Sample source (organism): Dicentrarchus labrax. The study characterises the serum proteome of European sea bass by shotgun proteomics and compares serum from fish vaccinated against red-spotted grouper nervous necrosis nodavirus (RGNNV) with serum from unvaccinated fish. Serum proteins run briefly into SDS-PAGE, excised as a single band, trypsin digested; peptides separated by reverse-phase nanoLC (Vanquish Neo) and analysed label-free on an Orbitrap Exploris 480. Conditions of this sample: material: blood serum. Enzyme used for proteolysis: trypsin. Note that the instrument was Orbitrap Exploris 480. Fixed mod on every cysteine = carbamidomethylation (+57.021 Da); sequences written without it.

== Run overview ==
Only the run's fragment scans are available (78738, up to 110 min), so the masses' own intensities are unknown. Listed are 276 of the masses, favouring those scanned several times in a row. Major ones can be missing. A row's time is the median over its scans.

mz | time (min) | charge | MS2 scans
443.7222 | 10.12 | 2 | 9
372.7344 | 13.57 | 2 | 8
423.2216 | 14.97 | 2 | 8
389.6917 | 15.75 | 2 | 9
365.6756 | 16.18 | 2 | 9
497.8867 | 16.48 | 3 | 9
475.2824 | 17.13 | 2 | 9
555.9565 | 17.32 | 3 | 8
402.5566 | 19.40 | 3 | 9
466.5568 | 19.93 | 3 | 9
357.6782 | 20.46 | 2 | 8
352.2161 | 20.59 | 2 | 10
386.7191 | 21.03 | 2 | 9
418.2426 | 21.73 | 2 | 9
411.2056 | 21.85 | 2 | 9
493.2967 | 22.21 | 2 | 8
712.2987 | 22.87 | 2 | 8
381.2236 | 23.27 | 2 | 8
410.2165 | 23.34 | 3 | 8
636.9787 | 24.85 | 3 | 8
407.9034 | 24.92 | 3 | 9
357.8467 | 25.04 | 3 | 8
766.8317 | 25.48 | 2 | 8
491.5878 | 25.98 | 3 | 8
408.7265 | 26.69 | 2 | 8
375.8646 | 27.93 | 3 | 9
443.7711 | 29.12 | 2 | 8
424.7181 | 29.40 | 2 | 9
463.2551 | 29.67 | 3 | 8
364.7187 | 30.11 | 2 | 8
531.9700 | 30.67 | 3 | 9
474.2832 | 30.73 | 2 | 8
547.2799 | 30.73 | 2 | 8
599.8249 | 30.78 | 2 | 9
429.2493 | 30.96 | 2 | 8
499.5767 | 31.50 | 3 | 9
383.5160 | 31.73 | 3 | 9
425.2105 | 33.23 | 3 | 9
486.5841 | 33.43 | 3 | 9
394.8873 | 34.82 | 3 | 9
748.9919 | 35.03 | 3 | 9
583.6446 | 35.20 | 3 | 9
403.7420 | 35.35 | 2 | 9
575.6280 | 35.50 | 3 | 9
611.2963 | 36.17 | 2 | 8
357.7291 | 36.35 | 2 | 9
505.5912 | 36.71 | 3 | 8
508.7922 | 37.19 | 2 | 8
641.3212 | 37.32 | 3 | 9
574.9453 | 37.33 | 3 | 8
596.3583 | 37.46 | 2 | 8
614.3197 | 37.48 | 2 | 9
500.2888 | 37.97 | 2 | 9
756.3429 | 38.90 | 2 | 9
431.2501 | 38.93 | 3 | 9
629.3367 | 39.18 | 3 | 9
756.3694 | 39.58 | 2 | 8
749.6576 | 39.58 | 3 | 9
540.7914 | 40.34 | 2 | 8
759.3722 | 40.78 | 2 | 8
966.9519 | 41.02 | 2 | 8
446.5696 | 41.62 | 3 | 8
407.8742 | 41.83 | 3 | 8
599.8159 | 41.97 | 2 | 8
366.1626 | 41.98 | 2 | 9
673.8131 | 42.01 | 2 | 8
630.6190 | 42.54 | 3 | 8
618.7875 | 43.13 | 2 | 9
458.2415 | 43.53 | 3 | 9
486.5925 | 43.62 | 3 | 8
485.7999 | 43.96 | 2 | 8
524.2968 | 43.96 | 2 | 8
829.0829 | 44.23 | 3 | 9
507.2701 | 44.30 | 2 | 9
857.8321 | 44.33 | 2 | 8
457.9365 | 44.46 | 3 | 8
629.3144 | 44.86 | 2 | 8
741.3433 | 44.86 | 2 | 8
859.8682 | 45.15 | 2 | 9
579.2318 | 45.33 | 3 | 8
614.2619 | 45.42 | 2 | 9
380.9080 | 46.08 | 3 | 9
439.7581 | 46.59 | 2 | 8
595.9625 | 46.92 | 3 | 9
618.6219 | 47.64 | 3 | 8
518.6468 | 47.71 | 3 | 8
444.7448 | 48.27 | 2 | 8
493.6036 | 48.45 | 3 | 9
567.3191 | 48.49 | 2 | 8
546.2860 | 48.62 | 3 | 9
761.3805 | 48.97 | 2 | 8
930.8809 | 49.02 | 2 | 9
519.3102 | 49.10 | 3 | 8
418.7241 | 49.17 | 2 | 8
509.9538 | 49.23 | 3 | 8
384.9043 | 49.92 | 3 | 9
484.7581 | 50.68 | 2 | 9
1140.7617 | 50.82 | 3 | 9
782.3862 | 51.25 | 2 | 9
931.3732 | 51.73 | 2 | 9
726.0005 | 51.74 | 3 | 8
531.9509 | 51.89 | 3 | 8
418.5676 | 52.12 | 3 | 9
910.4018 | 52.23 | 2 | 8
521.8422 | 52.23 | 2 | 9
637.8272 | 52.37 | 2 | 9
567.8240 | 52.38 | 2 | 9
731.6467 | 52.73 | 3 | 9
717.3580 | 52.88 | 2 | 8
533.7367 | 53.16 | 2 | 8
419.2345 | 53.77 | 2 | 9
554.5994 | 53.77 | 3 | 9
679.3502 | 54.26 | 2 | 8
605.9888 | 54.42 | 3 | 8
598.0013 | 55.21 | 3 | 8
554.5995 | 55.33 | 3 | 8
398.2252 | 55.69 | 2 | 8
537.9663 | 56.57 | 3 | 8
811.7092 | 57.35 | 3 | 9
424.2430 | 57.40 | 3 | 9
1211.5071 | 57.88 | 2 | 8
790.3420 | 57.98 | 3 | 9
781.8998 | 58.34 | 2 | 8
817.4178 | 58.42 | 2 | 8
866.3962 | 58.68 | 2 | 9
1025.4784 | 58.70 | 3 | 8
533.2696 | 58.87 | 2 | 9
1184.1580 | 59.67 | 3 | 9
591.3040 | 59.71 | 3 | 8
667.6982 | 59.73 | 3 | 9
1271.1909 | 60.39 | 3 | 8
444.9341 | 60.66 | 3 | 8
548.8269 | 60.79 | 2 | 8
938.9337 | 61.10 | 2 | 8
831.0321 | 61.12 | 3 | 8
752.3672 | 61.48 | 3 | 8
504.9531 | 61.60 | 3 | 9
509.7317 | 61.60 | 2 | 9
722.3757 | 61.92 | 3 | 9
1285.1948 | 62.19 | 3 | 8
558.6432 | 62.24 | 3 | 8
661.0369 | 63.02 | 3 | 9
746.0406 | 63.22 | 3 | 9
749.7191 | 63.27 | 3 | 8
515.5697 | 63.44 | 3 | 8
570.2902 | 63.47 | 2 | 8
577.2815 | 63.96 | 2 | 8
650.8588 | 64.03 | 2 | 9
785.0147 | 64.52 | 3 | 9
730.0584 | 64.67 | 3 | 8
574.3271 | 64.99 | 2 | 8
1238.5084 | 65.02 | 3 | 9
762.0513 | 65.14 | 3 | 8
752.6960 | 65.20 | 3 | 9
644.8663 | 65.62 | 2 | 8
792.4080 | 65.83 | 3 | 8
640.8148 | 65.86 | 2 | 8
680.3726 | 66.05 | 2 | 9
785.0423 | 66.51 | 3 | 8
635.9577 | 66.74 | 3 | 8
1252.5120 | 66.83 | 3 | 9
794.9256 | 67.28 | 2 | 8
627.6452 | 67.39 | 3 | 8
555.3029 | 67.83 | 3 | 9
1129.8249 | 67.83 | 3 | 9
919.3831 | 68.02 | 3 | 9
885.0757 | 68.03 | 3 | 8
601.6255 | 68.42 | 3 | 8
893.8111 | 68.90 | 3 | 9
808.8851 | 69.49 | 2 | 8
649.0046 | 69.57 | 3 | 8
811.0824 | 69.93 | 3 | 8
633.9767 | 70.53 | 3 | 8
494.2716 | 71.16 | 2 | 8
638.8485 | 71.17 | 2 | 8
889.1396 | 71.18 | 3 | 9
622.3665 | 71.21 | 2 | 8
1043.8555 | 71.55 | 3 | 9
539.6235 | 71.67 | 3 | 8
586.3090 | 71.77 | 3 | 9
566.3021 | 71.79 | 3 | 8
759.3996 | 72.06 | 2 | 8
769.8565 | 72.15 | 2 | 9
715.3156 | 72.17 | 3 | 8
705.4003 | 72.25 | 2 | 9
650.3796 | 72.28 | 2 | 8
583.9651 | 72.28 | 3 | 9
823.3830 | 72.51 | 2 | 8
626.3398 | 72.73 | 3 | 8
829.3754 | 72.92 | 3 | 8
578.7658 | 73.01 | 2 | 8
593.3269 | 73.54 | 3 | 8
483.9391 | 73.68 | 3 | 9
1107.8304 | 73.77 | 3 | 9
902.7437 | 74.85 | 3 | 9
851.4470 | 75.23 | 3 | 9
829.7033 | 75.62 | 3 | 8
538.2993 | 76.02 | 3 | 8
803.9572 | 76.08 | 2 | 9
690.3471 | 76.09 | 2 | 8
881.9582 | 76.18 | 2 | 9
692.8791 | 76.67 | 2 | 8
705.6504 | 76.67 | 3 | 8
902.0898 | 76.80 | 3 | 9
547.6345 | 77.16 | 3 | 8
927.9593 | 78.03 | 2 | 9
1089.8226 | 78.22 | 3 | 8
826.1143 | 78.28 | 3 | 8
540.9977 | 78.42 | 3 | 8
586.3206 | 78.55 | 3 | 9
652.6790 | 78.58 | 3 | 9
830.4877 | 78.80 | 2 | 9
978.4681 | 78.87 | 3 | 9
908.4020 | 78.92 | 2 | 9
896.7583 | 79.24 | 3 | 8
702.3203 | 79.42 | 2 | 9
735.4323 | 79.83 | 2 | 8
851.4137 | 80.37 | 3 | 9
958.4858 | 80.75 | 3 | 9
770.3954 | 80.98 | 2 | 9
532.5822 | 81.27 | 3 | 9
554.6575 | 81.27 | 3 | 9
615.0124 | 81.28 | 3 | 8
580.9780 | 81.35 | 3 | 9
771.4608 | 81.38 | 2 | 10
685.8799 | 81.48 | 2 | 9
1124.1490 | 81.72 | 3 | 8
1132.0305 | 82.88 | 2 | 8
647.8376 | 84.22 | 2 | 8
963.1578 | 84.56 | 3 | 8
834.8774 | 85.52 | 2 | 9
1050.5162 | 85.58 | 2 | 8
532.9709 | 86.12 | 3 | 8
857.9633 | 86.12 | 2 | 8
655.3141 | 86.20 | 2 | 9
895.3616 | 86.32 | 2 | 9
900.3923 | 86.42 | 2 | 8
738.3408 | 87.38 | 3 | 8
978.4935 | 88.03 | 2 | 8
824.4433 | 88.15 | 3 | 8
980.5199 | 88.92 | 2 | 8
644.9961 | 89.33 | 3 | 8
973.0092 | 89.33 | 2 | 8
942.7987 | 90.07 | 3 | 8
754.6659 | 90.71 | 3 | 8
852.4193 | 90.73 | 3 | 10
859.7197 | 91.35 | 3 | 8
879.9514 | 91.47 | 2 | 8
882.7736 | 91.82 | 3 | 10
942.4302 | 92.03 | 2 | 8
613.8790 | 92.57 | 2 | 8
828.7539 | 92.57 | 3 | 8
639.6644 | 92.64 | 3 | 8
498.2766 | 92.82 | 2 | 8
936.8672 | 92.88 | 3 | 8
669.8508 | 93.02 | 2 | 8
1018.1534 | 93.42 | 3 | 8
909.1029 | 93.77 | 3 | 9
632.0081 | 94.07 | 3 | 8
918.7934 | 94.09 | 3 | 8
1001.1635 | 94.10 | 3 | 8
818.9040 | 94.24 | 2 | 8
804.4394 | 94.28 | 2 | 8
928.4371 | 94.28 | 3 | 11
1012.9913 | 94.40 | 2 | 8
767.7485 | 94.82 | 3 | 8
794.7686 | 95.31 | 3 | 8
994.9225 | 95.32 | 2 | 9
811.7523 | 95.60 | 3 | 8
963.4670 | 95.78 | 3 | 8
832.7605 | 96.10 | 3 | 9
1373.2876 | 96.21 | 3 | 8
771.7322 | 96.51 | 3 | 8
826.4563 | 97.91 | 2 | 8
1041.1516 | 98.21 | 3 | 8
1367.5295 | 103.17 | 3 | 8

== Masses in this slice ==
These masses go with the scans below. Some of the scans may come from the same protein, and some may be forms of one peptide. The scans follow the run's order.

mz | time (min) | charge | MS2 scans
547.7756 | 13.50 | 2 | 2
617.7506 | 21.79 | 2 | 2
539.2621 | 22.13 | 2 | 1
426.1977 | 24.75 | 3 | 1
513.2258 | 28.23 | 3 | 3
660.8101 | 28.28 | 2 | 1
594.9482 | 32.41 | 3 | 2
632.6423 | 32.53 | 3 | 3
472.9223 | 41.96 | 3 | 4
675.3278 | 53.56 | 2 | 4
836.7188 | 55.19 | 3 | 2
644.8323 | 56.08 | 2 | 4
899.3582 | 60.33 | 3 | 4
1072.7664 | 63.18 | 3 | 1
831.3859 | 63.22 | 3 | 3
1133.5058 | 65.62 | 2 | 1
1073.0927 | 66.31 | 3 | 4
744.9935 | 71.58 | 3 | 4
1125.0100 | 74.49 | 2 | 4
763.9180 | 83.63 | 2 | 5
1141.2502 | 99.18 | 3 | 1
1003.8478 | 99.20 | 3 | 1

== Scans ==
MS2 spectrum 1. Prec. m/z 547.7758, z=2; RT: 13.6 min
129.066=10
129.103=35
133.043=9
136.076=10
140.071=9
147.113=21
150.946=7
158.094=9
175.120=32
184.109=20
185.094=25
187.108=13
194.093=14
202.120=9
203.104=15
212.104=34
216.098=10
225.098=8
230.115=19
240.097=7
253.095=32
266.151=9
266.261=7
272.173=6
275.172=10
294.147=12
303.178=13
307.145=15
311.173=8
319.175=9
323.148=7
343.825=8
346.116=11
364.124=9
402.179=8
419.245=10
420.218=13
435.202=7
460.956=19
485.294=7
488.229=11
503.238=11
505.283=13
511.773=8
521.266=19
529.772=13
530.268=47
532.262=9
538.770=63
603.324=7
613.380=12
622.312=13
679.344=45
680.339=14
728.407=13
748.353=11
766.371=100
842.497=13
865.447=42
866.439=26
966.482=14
Fragment annotation: 175.120 y1, 319.175 y3, 420.218 y4, 521.266 y5, 622.312 y6, 679.344 y7, 766.371 y8, 865.447 y9, 966.482 y10, 230.115 b2, 158.094 y1-NH3, 748.353 y8-H2O, 212.104 b2-H2O, 311.173 b3-H2O, 202.120 a2, 538.770 precursor-H2O 2+, 185.094 int. TT-H2O, 187.108 int. VS, 203.104 int. TT
ID: QTVSGTTTGSR
Certainty: 99%
Protein: Complement component C7 (c7a, A0A8C4GTQ5)

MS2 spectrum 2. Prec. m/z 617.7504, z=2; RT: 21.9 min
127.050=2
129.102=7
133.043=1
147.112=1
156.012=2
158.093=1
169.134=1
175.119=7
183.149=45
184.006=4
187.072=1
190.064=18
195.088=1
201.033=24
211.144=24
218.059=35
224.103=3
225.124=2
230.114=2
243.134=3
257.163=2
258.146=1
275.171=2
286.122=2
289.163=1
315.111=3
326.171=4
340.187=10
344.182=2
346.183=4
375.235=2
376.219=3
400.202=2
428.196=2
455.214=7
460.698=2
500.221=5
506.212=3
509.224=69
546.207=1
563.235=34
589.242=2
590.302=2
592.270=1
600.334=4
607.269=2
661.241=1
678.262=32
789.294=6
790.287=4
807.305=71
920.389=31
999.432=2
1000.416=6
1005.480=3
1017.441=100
Fragment annotation: 175.119 y1, 289.163 y2, 346.183 y3, 506.212 y4, 563.235 y5, 678.262 y6, 807.305 y7, 920.389 y8, 460.698 y8 2+, 1017.441 y9, 509.224 y9 2+, 589.242 y10 2+, 218.059 b2, 315.111 b3, 428.196 b4, 158.093 y1-NH3, 546.207 y5-NH3, 661.241 y6-NH3, 789.294 y7-H2O, 999.432 y9-H2O, 1000.416 y9-NH3, 500.221 y9-H2O 2+, 190.064 a2, 400.202 a4, 183.149 int. PL-CO, 211.144 int. PL, 225.124 int. LE-H2O, 243.134 int. LE, 340.187 int. PLE, 455.214 int. PLED, 133.043 immonium C(cam)
ID: GCPLEDGCGNR
Certainty: 99%
Protein: Complement component C7 (c7a, A0A8C4GTQ5)

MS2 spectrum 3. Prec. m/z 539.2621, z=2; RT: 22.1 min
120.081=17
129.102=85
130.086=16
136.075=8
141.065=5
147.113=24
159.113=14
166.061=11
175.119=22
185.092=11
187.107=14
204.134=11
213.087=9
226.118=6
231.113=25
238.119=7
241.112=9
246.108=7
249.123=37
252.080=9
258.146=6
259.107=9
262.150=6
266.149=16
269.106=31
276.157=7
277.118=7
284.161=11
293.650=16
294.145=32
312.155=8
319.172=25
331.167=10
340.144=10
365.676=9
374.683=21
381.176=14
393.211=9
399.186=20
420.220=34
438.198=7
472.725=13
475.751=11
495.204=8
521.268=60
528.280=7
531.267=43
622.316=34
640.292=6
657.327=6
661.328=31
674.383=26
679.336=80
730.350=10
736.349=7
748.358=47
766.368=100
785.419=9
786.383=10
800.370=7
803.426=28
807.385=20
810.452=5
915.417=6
Relative to scan 1, this peptide measures about 17.03 Da lighter. The peaks in common include scan 1's y1, y3, y4, y5, y6, y7 and y8. Shifted by that mass: scan 1's b2 to 213.087.
Fragment annotation: 175.119 y1, 262.150 y2, 319.172 y3, 420.220 y4, 521.268 y5, 622.316 y6, 679.336 y7, 766.368 y8, 213.087 b2, 312.155 b3, 399.186 b4, 661.328 y7-H2O, 331.167 y7-H2O 2+, 748.358 y8-H2O, 374.683 y8-H2O 2+, 294.145 b3-H2O, 381.176 b4-H2O, 438.198 b5-H2O, 640.292 b7-H2O, 185.092 a2, 284.161 a3, 159.113 int. VS-CO, 187.107 int. VS, 246.108 int. SGT
ID: [Gln->pyro-Glu]-QTVSGTTTGSR
Certainty: 99%
Protein: Complement component C7 (c7a, A0A8C4GTQ5)
Another precursor seems to contribute: MHALQCMGK (2+), giving 147.113 y1, 204.134 y2, 269.106 b2, 340.144 b3, 495.204 y4, 736.349 y6, 807.385 y7

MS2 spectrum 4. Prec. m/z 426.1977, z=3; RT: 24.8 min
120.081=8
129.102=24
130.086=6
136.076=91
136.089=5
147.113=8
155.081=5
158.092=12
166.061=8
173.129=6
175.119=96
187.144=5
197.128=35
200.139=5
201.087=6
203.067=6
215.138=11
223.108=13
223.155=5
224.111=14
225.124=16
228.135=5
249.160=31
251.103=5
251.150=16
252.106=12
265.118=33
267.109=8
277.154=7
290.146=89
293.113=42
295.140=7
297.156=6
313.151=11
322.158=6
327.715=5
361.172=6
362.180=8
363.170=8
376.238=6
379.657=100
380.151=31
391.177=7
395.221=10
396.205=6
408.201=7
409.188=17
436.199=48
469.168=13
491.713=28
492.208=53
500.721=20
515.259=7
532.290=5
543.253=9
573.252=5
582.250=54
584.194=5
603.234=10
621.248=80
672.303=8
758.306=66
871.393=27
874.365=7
Fragment annotation: 175.119 y1, 290.146 y2, 492.208 y4, 621.248 y5, 758.306 y6, 379.657 y6 2+, 871.393 y7, 436.199 y7 2+, 500.721 y8 2+, 582.250 y9 2+, 277.154 b2, 158.092 y1-NH3, 603.234 y5-H2O, 491.713 y8-H2O 2+, 573.252 y9-H2O 2+, 249.160 a2, 203.067 int. SD, 223.155 int. LH-CO, 251.150 int. LH, 265.118 int. YE-CO, 267.109 int. HE, 293.113 int. YE, 469.168 int. HESD, 543.253 int. YELH, 136.076 immonium Y
ID: IYELHESDDR
Certainty: 99%
Protein: Complement component C7 (c7a, A0A8C4GTQ5)

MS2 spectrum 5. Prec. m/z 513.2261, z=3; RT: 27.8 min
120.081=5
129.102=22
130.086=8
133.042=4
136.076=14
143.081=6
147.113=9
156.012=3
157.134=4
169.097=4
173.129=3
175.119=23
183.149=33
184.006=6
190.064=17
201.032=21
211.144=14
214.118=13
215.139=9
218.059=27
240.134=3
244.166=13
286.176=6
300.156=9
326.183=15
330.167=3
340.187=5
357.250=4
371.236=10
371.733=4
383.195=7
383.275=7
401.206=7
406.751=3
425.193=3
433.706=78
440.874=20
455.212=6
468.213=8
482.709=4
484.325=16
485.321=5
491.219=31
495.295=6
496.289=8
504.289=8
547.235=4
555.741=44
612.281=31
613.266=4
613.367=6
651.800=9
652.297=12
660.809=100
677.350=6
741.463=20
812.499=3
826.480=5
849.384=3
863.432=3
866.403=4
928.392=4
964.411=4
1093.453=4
Against scan 2, the neutral mass is about 303.17 Da heavier. Recurring here: that scan's b2 and y1. Moved by the same mass, divided by the ion's charge: scan 2's y5 to 866.403 (y7 here), y8 2+ to 612.281 (y10 2+ here), y9 2+ to 660.809 (y11 2+ here).
Fragment annotation: 175.119 y1, 866.403 y7, 433.706 y7 2+, 491.219 y8 2+, 555.741 y9 2+, 612.281 y10 2+, 660.809 y11 2+, 440.874 y11 3+, 218.059 b2, 849.384 y7-NH3, 425.193 y7-NH3 2+, 964.411 y8-NH3, 482.709 y8-NH3 2+, 1093.453 y9-NH3, 651.800 y11-H2O 2+, 652.297 y11-NH3 2+, 190.064 a2, 183.149 int. PL-CO, 211.144 int. PL, 340.187 int. PLE, 455.212 int. PLED, 120.081 immonium F, 133.042 immonium C(cam)
ID: GCPLEDGCGNRFR
Certainty: 99%
Protein: Complement component C7 (c7a, A0A8C4GTQ5)

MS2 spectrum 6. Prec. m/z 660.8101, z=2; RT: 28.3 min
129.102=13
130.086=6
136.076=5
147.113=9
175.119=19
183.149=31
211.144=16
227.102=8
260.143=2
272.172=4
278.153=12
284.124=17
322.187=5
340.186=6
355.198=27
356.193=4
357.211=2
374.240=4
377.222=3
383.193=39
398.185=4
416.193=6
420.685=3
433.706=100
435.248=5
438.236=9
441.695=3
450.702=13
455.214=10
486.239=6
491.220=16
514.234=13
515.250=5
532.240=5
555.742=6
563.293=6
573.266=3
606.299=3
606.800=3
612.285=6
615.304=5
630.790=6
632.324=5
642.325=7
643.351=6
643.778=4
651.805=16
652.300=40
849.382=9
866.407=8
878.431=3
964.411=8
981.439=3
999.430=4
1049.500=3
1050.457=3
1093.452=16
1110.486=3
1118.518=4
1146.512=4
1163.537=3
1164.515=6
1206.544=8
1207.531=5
Against scan 5, this peptide measures about 217.05 Da lighter. Recurring here: scan 5's y1, y7, y7 2+, y8 2+, y9 2+ and y10 2+.
Fragment annotation: 175.119 y1, 322.187 y2, 866.407 y7, 433.706 y7 2+, 981.439 y8, 491.220 y8 2+, 1110.486 y9, 555.742 y9 2+, 612.285 y10 2+, 211.144 b2, 340.186 b3, 455.214 b4, 999.430 b9, 1146.512 b10, 632.324 y5-NH3, 849.382 y7-NH3, 964.411 y8-NH3, 1093.452 y9-NH3, 1206.544 y10-NH3, 183.149 a2, 651.805 precursor-H2O 2+, 652.300 precursor-NH3 2+
ID: PLEDGCGNRFR
Certainty: 99%
Protein: Complement component C7 (c7a, A0A8C4GTQ5)

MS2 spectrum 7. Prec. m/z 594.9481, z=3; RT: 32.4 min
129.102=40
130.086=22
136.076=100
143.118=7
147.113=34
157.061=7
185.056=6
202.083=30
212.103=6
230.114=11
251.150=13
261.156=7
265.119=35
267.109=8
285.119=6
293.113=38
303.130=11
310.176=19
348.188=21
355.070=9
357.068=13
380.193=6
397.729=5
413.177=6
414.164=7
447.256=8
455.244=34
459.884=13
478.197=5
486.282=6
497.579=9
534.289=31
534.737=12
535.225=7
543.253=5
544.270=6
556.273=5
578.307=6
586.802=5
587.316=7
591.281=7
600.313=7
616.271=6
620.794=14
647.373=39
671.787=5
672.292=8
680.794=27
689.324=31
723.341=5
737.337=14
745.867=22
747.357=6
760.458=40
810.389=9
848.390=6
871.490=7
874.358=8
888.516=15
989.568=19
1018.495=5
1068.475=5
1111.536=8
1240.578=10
Fragment annotation: 147.113 y1, 310.176 y2, 397.729 y6 2+, 455.244 y7 2+, 1111.536 y9, 556.273 y9 2+, 1240.578 y10, 620.794 y10 2+, 689.324 y11 2+, 459.884 y11 3+, 745.867 y12 2+, 497.579 y12 3+, 810.389 y13 2+, 293.113 b2, 543.253 b4, 672.292 b5, 874.358 b7, 680.794 b11 2+, 737.337 b12 2+, 129.102 y1-H2O, 130.086 y1-NH3, 534.289 y4-NH3, 671.787 b11-H2O 2+, 265.119 a2, 251.150 int. LH, 267.109 int. HE, 380.193 int. ELH, 136.076 immonium Y
ID: YELHESDDRSQIYK
Certainty: 99%
Protein: Complement component C7 (c7a, A0A8C4GTQ5)

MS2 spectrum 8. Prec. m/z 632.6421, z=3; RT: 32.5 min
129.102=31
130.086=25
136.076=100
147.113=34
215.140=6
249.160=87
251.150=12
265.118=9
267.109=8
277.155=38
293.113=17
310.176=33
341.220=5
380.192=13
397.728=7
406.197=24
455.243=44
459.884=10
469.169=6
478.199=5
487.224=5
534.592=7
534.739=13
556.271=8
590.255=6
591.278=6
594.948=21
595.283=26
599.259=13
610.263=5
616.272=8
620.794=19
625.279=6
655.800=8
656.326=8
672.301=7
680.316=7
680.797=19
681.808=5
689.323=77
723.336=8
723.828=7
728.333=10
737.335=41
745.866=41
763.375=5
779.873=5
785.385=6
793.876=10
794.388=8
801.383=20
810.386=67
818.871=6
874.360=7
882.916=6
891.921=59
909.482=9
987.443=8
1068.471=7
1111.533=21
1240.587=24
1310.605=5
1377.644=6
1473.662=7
Against scan 7, this peptide measures about 113.08 Da heavier. Recurring here: that scan's y7 2+, y9, y9 2+, y10, y10 2+, y11 2+, y12 2+ and y13 2+. Moved by the same mass, divided by the ion's charge: that scan's b2 to 406.197 (b3 here), b5 to 785.385 (b6 here), b7 to 987.443 (b8 here), b11 2+ to 737.335 (b12 2+ here), b12 2+ to 793.876 (b13 2+ here).
Fragment annotation: 147.113 y1, 310.176 y2, 397.728 y6 2+, 909.482 y7, 455.243 y7 2+, 1111.533 y9, 556.271 y9 2+, 1240.587 y10, 620.794 y10 2+, 1377.644 y11, 689.323 y11 2+, 745.866 y12 2+, 810.386 y13 2+, 891.921 y14 2+, 594.948 y14 3+, 277.155 b2, 406.197 b3, 785.385 b6, 987.443 b8, 1473.662 b12, 737.335 b12 2+, 793.876 b13 2+, 129.102 y1-H2O, 130.086 y1-NH3, 680.316 y11-H2O 2+, 801.383 y13-H2O 2+, 882.916 y14-H2O 2+, 728.333 b12-H2O 2+, 249.160 a2, 251.150 int. LH, 265.118 int. YE-CO, 267.109 int. HE, 293.113 int. YE, 380.192 int. ELH, 469.169 int. HESD, 487.224 int. DRSQ, 136.076 immonium Y, 595.283 y14 3+ iso1
ID: IYELHESDDRSQIYK
Certainty: 99%
Protein: Complement component C7 (c7a, A0A8C4GTQ5)

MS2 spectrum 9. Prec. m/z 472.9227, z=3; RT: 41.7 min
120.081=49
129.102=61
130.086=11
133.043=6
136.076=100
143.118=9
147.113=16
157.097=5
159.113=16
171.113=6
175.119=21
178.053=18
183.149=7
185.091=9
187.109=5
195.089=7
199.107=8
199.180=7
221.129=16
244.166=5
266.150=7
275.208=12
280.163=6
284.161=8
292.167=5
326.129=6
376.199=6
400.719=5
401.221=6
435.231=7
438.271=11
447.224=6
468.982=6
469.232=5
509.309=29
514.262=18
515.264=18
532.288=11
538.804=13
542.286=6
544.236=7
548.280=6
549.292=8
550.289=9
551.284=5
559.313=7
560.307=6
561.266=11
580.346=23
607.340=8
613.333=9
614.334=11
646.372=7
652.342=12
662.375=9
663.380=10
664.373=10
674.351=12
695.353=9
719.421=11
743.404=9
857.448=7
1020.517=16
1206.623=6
Fragment annotation: 147.113 y1, 275.208 y2, 438.271 y3, 509.309 y4, 580.346 y5, 743.404 y6, 857.448 y7, 1020.517 y8, 1206.623 y10, 652.342 y11 2+, 435.231 y11 3+, 560.307 b5, 674.351 b6, 129.102 y1-H2O, 130.086 y1-NH3, 280.163 b3-H2O, 183.149 a2, 266.150 int. PSV-H2O, 284.161 int. PSV, 447.224 int. PSVY, 561.266 int. PSVYN, 136.076 immonium Y
ID: LPSVYNYAAYKK
Certainty: 99%
Protein: Complement component C7 (c7a, A0A8C4GTQ5)

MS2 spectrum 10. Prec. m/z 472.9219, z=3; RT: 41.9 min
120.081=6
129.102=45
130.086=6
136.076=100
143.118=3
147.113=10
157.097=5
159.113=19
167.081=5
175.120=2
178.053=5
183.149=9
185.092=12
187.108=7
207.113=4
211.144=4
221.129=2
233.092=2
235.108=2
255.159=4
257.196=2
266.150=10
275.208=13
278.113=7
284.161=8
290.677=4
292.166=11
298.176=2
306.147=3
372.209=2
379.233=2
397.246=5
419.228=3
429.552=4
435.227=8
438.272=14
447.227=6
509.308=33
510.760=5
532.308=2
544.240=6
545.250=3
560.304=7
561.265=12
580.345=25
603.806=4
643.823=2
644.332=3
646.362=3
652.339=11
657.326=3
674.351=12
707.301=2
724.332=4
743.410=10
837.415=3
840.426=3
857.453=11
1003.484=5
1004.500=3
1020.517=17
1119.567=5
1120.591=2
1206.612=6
Same precursor as scan 9 and at about the same time. The peaks in common include scan 9's y4, y5, y6, y7, y8, y10, y11 2+ and y11 3+.
Fragment annotation: 147.113 y1, 275.208 y2, 438.272 y3, 509.308 y4, 255.159 y4 2+, 580.345 y5, 290.677 y5 2+, 743.410 y6, 372.209 y6 2+, 857.453 y7, 1020.517 y8, 510.760 y8 2+, 1206.612 y10, 603.806 y10 2+, 652.339 y11 2+, 435.227 y11 3+, 211.144 b2, 298.176 b3, 397.246 b4, 560.304 b5, 674.351 b6, 837.415 b7, 129.102 y1-H2O, 130.086 y1-NH3, 257.196 y2-H2O, 840.426 y7-NH3, 1003.484 y8-NH3, 643.823 y11-NH3 2+, 379.233 b4-H2O, 657.326 b6-NH3, 183.149 a2, 157.097 int. PS-CO, 159.113 int. SV-CO, 167.081 int. PS-H2O, 185.092 int. PS, 187.108 int. SV, 207.113 int. YA-CO, 235.108 int. YA, 266.150 int. PSV-H2O, 278.113 int. YN, 284.161 int. PSV, 292.166 int. YK, 306.147 int. YAA, 447.227 int. PSVY, 561.265 int. PSVYN, 724.332 int. PSVYNY, 136.076 immonium Y
ID: LPSVYNYAAYKK
Certainty: 99%
Protein: Complement component C7 (c7a, A0A8C4GTQ5)

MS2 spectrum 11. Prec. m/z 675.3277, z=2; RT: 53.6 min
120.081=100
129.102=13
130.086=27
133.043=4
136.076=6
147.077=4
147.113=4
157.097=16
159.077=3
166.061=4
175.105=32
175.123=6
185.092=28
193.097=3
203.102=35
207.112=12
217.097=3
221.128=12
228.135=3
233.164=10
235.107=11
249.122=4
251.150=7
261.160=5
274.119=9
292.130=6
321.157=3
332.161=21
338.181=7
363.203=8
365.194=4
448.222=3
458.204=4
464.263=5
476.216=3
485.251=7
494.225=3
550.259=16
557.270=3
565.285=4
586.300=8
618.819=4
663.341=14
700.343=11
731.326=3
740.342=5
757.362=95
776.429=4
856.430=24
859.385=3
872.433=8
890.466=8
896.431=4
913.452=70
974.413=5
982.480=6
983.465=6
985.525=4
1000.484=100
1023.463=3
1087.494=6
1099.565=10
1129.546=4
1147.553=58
Fragment annotation: 338.181 y2, 485.251 y3, 586.300 y4, 700.343 y5, 757.362 y6, 856.430 y7, 913.452 y8, 1000.484 y9, 1147.553 y10, 203.102 b2, 494.225 b5, 321.157 y2-NH3, 740.342 y6-NH3, 896.431 y8-NH3, 448.222 y8-H2O 2+, 982.480 y9-H2O, 983.465 y9-NH3, 1129.546 y10-H2O, 185.092 b2-H2O, 332.161 b3-H2O, 476.216 b5-H2O, 129.102 int. GV-CO, 157.097 int. GV, 207.112 int. FS-CO, 217.097 int. FS-H2O, 221.128 int. TF-CO, 235.107 int. FS, 249.122 int. TF, 274.119 int. FSG-H2O, 292.130 int. FSG, 120.081 immonium F, 136.076 immonium Y
ID: TTFSGVGNTFYR
Certainty: 99%
Protein: Complement component C7 (c7a, A0A8C4GTQ5)
Another precursor seems to contribute: VSTGKQDFCINLISSNSR (3+), giving 550.259 y5, 663.341 y6, 776.429 y7, 890.466 y8, 1023.463 b9

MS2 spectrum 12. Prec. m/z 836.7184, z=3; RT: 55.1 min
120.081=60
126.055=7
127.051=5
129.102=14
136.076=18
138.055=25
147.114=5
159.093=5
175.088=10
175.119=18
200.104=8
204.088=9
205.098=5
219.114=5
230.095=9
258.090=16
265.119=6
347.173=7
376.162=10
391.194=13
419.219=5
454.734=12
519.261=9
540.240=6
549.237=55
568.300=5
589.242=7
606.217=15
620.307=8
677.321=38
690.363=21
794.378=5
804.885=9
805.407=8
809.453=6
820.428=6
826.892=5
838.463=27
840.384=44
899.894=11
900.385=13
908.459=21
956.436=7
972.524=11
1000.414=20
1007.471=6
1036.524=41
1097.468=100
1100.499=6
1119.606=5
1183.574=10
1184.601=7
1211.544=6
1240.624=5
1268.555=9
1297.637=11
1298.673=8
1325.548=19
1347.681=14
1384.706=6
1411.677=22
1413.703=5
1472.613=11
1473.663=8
Fragment annotation: 175.119 y1, 391.194 y3, 620.307 y5, 677.321 y6, 840.384 y7, 1000.414 y8, 1097.468 y9, 549.237 y9 2+, 1325.548 y12, 1472.613 y13, 690.363 b6, 419.219 b7 2+, 908.459 b8, 454.734 b8 2+, 1036.524 b9, 1240.624 b11, 1297.637 b12, 1411.677 b13, 972.524 b9-CH4SO, 1347.681 b13-CH4SO, 200.104 int. AQ, 205.098 int. FG, 219.114 int. FA, 230.095 int. PC-CO, 258.090 int. PC, 347.173 int. FAQ, 376.162 int. FGGN, 120.081 immonium F, 136.076 immonium Y
ID: SRVM[Oxidation]TVFAQFGGNPCYGTQSER
Certainty: 99%
Protein: Complement component C7 (c7a, A0A8C4GTQ5)

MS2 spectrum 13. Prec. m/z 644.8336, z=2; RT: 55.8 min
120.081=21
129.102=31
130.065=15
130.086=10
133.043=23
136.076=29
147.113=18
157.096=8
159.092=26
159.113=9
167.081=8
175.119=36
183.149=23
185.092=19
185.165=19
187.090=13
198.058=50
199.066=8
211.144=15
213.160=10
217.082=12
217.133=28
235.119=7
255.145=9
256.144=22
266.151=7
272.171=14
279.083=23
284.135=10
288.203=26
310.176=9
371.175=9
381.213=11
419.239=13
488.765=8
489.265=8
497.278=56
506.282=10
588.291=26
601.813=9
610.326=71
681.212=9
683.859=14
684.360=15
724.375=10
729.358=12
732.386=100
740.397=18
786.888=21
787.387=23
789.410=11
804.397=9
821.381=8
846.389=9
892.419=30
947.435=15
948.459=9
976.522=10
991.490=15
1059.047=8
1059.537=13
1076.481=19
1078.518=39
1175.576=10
Relative to scan 10, the neutral mass is about 128.09 Da lighter. Shared peaks include scan 10's b2 and y1. Shifted by that mass: that scan's y3 to 310.176 (y2 here), y4 to 381.213 (y3 here), y7 to 729.358 (y6 here), y8 to 892.419 (y7 here), y10 to 1078.518 (y9 here).
Fragment annotation: 147.113 y1, 310.176 y2, 381.213 y3, 729.358 y6, 892.419 y7, 991.490 y8, 1078.518 y9, 1175.576 y10, 588.291 y10 2+, 211.144 b2, 129.102 y1-H2O, 130.086 y1-NH3, 183.149 a2, 136.076 immonium Y
ID: LPSVYNYAAYK
Certainty: 99%
Protein: Complement component C7 (c7a, A0A8C4GTQ5)

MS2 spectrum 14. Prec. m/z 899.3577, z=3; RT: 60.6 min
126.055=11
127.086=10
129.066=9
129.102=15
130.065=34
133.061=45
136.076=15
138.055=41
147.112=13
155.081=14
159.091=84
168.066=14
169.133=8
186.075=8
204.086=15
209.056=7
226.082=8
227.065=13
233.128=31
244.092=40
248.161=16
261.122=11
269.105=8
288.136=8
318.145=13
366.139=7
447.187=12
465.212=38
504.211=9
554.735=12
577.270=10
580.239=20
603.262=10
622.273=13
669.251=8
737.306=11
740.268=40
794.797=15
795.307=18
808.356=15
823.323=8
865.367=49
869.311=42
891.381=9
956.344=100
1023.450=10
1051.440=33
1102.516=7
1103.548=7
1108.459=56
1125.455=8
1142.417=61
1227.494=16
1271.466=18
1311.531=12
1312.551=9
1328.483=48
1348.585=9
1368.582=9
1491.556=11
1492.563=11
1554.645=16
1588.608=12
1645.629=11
Fragment annotation: 147.112 y1, 248.161 y2, 465.212 y4, 580.239 y5, 740.268 y6, 869.311 y7, 956.344 y8, 1142.417 y9, 1271.466 y10, 1328.483 y11, 1491.556 y12, 1588.608 y13, 794.797 y13 2+, 1645.629 y14, 823.323 y14 2+, 244.092 b2, 577.270 b5, 737.306 b6, 865.367 b7, 1051.440 b8, 1108.459 b9, 554.735 b9 2+, 603.262 b10 2+, 1368.582 b11, 1554.645 b13, 129.102 y1-H2O, 226.082 b2-H2O, 227.065 b2-NH3, 1023.450 a8, 127.086 int. GP-CO, 155.081 int. GP, 233.128 int. PY-CO, 261.122 int. PY, 318.145 int. GPY, 447.187 int. PYGE, 622.273 int. PVHCQ, 808.356 int. PVHCQW, 136.076 immonium Y, 159.091 immonium W, 1492.563 y12 iso1
ID: DQPVHCQWGPYGEWSECDGCTK
Certainty: 99%
Protein: Complement component C7 (c7a, A0A8C4GTQ5)

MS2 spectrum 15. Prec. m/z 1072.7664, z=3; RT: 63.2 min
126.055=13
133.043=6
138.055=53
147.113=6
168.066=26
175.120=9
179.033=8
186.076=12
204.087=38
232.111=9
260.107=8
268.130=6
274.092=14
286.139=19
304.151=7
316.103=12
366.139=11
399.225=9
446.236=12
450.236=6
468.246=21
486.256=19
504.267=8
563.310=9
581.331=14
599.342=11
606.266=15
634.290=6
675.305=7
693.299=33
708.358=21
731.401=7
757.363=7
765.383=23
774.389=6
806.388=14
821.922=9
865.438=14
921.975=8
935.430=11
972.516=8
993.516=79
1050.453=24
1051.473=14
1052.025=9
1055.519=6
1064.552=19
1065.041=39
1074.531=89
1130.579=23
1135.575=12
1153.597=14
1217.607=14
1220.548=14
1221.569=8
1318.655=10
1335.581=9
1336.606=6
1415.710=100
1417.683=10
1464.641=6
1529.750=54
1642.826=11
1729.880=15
Fragment annotation: 147.113 y1, 446.236 y4, 606.266 y5, 693.299 y6, 806.388 y7, 935.430 y8, 1050.453 y9, 1220.548 y11, 1335.581 y12, 1464.641 y13, 260.107 b2, 675.305 b6, 774.389 b7, 757.363 b7-NH3, 133.043 a1, 232.111 a2
ID: CVSQSLVCNGDQDCEEDGLDELSCGNQK
Certainty: 90%
Protein: Complement component C7 (c7a, A0A8C4GTQ5)

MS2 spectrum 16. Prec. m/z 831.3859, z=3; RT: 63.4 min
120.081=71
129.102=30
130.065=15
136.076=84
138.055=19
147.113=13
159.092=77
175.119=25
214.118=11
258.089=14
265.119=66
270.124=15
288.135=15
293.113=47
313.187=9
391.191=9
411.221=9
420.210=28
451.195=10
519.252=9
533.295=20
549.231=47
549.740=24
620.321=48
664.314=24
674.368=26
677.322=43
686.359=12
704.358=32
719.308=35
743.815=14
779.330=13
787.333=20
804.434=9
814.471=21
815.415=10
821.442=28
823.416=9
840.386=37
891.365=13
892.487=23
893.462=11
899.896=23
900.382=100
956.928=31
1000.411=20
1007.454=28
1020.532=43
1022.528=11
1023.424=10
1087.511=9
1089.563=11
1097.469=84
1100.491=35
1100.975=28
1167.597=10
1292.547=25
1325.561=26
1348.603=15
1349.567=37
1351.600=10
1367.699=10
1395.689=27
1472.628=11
Against scan 12, this peptide measures about 16.00 Da lighter. Shared peaks include scan 12's y3, y6, y7, y8, y9, y9 2+, y12 and y13. Moved by the same mass, divided by the ion's charge: that scan's b6 to 674.368, b7 2+ to 411.221, b9 to 1020.532, b13 to 1395.689.
Fragment annotation: 175.119 y1, 391.191 y3, 519.252 y4, 677.322 y6, 840.386 y7, 1000.411 y8, 1097.469 y9, 549.231 y9 2+, 1325.561 y12, 1472.628 y13, 674.368 b6, 821.442 b7, 411.221 b7 2+, 892.487 b8, 1020.532 b9, 1167.597 b10, 1395.689 b13, 899.896 b16-NH3 2+, 1367.699 a13, 120.081 immonium F, 136.076 immonium Y
ID: SRVMTVFAQFGGNPCYGTQSER
Certainty: 99%
Protein: Complement component C7 (c7a, A0A8C4GTQ5)

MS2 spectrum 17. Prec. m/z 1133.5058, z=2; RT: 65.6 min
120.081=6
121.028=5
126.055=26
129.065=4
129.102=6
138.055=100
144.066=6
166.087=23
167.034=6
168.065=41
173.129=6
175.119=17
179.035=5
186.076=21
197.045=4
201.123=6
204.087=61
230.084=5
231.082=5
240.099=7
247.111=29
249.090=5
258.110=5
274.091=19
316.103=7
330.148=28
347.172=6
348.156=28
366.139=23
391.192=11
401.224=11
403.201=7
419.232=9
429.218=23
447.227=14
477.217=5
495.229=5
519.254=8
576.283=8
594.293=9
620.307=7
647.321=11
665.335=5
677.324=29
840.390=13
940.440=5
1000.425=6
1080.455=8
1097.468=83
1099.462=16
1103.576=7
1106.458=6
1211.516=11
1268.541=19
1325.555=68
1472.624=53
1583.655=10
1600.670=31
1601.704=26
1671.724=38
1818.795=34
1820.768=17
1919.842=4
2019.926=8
Fragment annotation: 175.119 y1, 391.192 y3, 519.254 y4, 620.307 y5, 677.324 y6, 840.390 y7, 1000.425 y8, 1097.468 y9, 1211.516 y10, 1268.541 y11, 1325.555 y12, 1472.624 y13, 1600.670 y14, 1671.724 y15, 1818.795 y16, 247.111 b2, 348.156 b3, 447.227 b4, 594.293 b5, 665.335 b6, 1080.455 y9-NH3, 1583.655 y14-NH3, 330.148 b3-H2O, 429.218 b4-H2O, 576.283 b5-H2O, 647.321 b6-H2O, 419.232 a4, 173.129 int. TV-CO, 201.123 int. TV, 231.082 int. M[Oxidation]T-H2O, 249.090 int. M[Oxidation]T, 347.172 int. FAQ, 495.229 int. M[Oxidation]TVF, 120.081 immonium F
ID: VM[Oxidation]TVFAQFGGNPCYGTQSER via the M+1 peak
Certainty: 99%
Protein: Complement component C7 (c7a, A0A8C4GTQ5)

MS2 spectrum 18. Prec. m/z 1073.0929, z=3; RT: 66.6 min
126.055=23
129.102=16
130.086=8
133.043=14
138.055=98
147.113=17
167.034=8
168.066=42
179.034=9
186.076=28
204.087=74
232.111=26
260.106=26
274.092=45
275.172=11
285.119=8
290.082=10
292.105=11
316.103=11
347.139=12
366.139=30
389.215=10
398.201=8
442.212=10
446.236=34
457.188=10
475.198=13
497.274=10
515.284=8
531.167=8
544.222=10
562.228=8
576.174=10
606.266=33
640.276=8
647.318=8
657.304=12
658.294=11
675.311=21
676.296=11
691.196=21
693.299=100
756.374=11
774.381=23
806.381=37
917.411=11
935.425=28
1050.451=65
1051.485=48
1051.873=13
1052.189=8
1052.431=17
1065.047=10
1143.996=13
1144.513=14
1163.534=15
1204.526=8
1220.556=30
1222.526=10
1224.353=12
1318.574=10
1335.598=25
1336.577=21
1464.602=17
Compared with scan 15, this peptide measures about 0.98 Da heavier. The peaks in common include scan 15's y1, y4, y5, y6, y7, y8, y9 and y11.
Fragment annotation: 147.113 y1, 275.172 y2, 389.215 y3, 446.236 y4, 606.266 y5, 693.299 y6, 806.381 y7, 935.425 y8, 1050.451 y9, 1163.534 y10, 1220.556 y11, 260.106 b2, 347.139 b3, 475.198 b4, 562.228 b5, 675.311 b6, 774.381 b7, 129.102 y1-H2O, 130.086 y1-NH3, 917.411 y8-H2O, 457.188 b4-H2O, 544.222 b5-H2O, 657.304 b6-H2O, 756.374 b7-H2O, 133.043 a1, 232.111 a2, 647.318 a6, 290.082 int. CE
ID: CVSQSLVCN[Deamidated]GDQDCEEDGLDELSCGNQK
Certainty: 85%
Protein: Complement component C7 (c7a, A0A8C4GTQ5)

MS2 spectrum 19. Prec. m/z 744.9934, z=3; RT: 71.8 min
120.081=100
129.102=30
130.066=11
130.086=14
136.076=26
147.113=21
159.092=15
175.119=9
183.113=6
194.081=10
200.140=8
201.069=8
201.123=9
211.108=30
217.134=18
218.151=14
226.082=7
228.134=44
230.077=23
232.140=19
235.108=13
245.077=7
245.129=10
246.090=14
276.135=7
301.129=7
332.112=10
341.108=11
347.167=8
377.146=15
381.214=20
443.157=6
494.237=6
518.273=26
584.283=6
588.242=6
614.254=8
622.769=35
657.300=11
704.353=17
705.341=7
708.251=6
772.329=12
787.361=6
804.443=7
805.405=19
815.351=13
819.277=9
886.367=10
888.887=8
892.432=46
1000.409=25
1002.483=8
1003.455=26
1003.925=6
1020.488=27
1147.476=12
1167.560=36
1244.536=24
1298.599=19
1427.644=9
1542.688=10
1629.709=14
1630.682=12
Fragment annotation: 147.113 y1, 218.151 y2, 381.214 y3, 518.273 y4, 704.353 y5, 805.405 y6, 892.432 y7, 1020.488 y8, 1167.560 y9, 584.283 y9 2+, 1298.599 y10, 1427.644 y11, 1629.709 y13, 815.351 y13 2+, 888.887 y14 2+, 228.134 b2, 129.102 y1-H2O, 130.086 y1-NH3, 201.123 y2-NH3, 1002.483 y8-H2O, 211.108 b2-NH3, 200.140 a2, 230.077 int. ND, 235.108 int. FS, 245.077 int. DE, 276.135 int. FQ, 301.129 int. HY, 332.112 int. SDE, 377.146 int. NDF, 120.081 immonium F, 136.076 immonium Y, 159.092 immonium W
ID: VQNDFSDEMFQSTWHYAK
Certainty: 99%
Protein: Complement component C7 (c7a, A0A8C4GTQ5)

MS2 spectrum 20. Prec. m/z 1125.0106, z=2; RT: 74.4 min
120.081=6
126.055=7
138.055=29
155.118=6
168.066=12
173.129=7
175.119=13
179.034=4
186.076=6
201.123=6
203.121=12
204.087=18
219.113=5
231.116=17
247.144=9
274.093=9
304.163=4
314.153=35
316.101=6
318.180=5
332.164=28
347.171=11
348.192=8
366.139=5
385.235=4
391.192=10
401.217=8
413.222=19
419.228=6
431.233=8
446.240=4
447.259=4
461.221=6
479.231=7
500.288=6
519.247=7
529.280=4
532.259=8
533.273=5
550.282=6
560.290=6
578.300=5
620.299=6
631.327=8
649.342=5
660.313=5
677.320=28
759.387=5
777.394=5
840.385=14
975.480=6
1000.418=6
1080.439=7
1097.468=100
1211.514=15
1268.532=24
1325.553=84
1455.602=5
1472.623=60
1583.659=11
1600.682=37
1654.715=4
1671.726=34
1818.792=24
Compared with scan 16, this peptide measures about 243.13 Da lighter. Recurring here: scan 16's y3, y4, y6, y7, y8, y9, y12 and y13. Shifted by that mass: scan 16's b6 to 431.233 (b4 here), b7 to 578.300 (b5 here), b8 to 649.342 (b6 here), b9 to 777.394 (b7 here).
Fragment annotation: 175.119 y1, 304.163 y2, 391.192 y3, 519.247 y4, 620.299 y5, 677.320 y6, 840.385 y7, 1000.418 y8, 1097.468 y9, 1211.514 y10, 1268.532 y11, 1325.553 y12, 1472.623 y13, 1600.682 y14, 1671.726 y15, 1818.792 y16, 231.116 b2, 332.164 b3, 431.233 b4, 578.300 b5, 649.342 b6, 777.394 b7, 1080.439 y9-NH3, 1455.602 y13-NH3, 1583.659 y14-NH3, 314.153 b3-H2O, 413.222 b4-H2O, 560.290 b5-H2O, 631.327 b6-H2O, 759.387 b7-H2O, 203.121 a2, 173.129 int. TV-CO, 201.123 int. TV, 219.113 int. FA, 247.144 int. VF, 318.180 int. VFA, 347.171 int. FAQ, 348.192 int. TVF, 419.228 int. TVFA, 446.240 int. VFAQ, 479.231 int. MTVF, 120.081 immonium F
ID: VMTVFAQFGGNPCYGTQSER
Certainty: 99%
Protein: Complement component C7 (c7a, A0A8C4GTQ5)

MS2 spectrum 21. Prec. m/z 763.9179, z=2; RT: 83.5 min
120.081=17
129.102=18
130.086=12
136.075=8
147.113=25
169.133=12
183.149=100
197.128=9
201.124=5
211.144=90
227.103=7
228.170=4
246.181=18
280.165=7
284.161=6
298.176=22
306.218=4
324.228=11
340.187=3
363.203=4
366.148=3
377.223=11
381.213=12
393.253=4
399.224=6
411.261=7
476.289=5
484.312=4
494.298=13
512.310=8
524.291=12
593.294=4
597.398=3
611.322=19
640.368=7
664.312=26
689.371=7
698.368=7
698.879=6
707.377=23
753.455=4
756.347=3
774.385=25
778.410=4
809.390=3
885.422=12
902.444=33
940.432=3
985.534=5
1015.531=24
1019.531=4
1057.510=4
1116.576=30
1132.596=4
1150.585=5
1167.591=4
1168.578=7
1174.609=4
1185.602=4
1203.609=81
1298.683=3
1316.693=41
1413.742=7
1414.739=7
Fragment annotation: 147.113 y1, 246.181 y2, 377.223 y3, 524.291 y4, 611.322 y5, 774.385 y6, 902.444 y7, 1015.531 y8, 1116.576 y9, 1203.609 y10, 1316.693 y11, 1413.742 y12, 707.377 y12 2+, 211.144 b2, 324.228 b3, 411.261 b4, 512.310 b5, 753.455 b7, 129.102 y1-H2O, 130.086 y1-NH3, 228.170 y2-H2O, 885.422 y7-NH3, 1185.602 y10-H2O, 1298.683 y11-H2O, 698.368 y12-H2O 2+, 306.218 b3-H2O, 393.253 b4-H2O, 494.298 b5-H2O, 985.534 b9-H2O, 1132.596 b10-H2O, 183.149 a2, 484.312 a5, 201.124 int. LS, 280.165 int. PLS-H2O, 298.176 int. PLS, 366.148 int. SFM, 399.224 int. PLST, 640.368 int. PLSTIQ, 120.081 immonium F, 136.075 immonium Y, 1414.739 y12 iso1
ID: LPLSTIQYSFMVK
Certainty: 99%
Protein: Complement component C7 (c7a, A0A8C4GTQ5)

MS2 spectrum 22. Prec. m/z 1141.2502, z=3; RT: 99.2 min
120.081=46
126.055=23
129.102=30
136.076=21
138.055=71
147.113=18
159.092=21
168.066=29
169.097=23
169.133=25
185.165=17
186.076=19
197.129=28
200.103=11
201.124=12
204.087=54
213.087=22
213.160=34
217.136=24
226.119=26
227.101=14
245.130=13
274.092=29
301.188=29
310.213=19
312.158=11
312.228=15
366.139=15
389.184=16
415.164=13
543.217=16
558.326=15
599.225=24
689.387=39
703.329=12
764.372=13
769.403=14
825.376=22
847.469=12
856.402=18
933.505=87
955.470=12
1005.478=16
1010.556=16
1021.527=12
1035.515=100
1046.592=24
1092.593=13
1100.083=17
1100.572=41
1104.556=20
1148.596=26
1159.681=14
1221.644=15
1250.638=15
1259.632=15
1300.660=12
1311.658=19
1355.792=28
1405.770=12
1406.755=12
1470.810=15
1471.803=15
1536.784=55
Fragment annotation: 147.113 y1, 825.376 y6, 1035.515 y8, 1148.596 y9, 1311.658 y10, 1536.784 y12, 213.160 b2, 312.228 b3, 1010.556 b9, 129.102 y1-H2O, 185.165 a2, 389.184 int. PQY, 703.329 int. PISEEF, 120.081 immonium F, 136.076 immonium Y, 159.092 immonium W
ID: VLVLNNDIEIAQFQSNSPQYLPISEEFWK
Certainty: 90%
Protein: Complement component C7 (c7a, A0A8C4GTQ5)

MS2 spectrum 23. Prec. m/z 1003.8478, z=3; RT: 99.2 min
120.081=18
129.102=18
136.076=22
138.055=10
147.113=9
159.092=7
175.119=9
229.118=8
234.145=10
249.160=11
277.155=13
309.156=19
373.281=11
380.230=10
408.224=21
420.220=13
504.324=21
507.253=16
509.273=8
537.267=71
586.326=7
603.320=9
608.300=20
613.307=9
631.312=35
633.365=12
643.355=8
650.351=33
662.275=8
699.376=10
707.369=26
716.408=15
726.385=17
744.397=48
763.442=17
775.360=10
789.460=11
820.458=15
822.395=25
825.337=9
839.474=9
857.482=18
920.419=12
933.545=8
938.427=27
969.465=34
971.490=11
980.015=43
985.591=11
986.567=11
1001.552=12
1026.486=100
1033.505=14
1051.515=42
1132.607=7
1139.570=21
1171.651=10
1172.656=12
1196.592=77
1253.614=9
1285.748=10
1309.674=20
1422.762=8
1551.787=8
Fragment annotation: 175.119 y1, 420.220 y4, 507.253 y5, 608.300 y6, 707.369 y7, 822.395 y8, 969.465 y9, 1026.486 y10, 1139.570 y11, 1196.592 y12, 1309.674 y13, 1422.762 y14, 980.015 y19 2+, 277.155 b2, 938.427 b8, 1051.515 b9, 920.419 b8-H2O, 1033.505 b9-H2O, 249.160 a2, 229.118 int. VE, 309.156 int. PPN, 408.224 int. PPNV, 537.267 int. PPNVE, 650.351 int. PPNVEL, 120.081 immonium F, 136.076 immonium Y
ID: YIICTESALPPNVELLGLGFDVTSGTSR
Certainty: 99%
Protein: Complement component C7 (c7a, A0A8C4GTQ5)

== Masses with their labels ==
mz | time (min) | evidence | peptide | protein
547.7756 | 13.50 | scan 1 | QTVSGTTTGSR | c7a
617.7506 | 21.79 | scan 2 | GCPLEDGCGNR | c7a
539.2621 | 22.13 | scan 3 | [Gln->pyro-Glu]-QTVSGTTTGSR | c7a
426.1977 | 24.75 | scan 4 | IYELHESDDR | c7a
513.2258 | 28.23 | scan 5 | GCPLEDGCGNRFR | c7a
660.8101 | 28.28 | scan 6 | PLEDGCGNRFR | c7a
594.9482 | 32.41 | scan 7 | YELHESDDRSQIYK | c7a
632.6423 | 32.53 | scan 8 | IYELHESDDRSQIYK | c7a
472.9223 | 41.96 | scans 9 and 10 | LPSVYNYAAYKK | c7a
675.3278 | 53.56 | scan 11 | TTFSGVGNTFYR | c7a
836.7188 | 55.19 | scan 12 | SRVM[Oxidation]TVFAQFGGNPCYGTQSER | c7a
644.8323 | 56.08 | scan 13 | LPSVYNYAAYK | c7a
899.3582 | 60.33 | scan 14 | DQPVHCQWGPYGEWSECDGCTK | c7a
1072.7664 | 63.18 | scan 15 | CVSQSLVCNGDQDCEEDGLDELSCGNQK | c7a
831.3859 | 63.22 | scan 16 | SRVMTVFAQFGGNPCYGTQSER | c7a
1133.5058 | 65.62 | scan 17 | VM[Oxidation]TVFAQFGGNPCYGTQSER via the M+1 peak | c7a
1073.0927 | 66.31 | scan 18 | CVSQSLVCN[Deamidated]GDQDCEEDGLDELSCGNQK | c7a
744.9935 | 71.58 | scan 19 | VQNDFSDEMFQSTWHYAK | c7a
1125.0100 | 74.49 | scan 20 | VMTVFAQFGGNPCYGTQSER | c7a
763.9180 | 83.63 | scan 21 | LPLSTIQYSFMVK | c7a
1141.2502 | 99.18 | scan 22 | VLVLNNDIEIAQFQSNSPQYLPISEEFWK | c7a
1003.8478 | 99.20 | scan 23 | YIICTESALPPNVELLGLGFDVTSGTSR | c7a

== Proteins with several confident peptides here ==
- Scans 1, 2, 3, 4, 5, 6, 7, 8, 9, 10, 11, 12, 13, 14, 15, 16, 17, 18, 19, 20, 21, 22 and 23: 18 peptides of Complement component C7 (c7a, A0A8C4GTQ5). These scans cover residues 26-47, 52-73, 81-93, 99-154, 169-211, 217-271 and 276-287 of its 841 residues.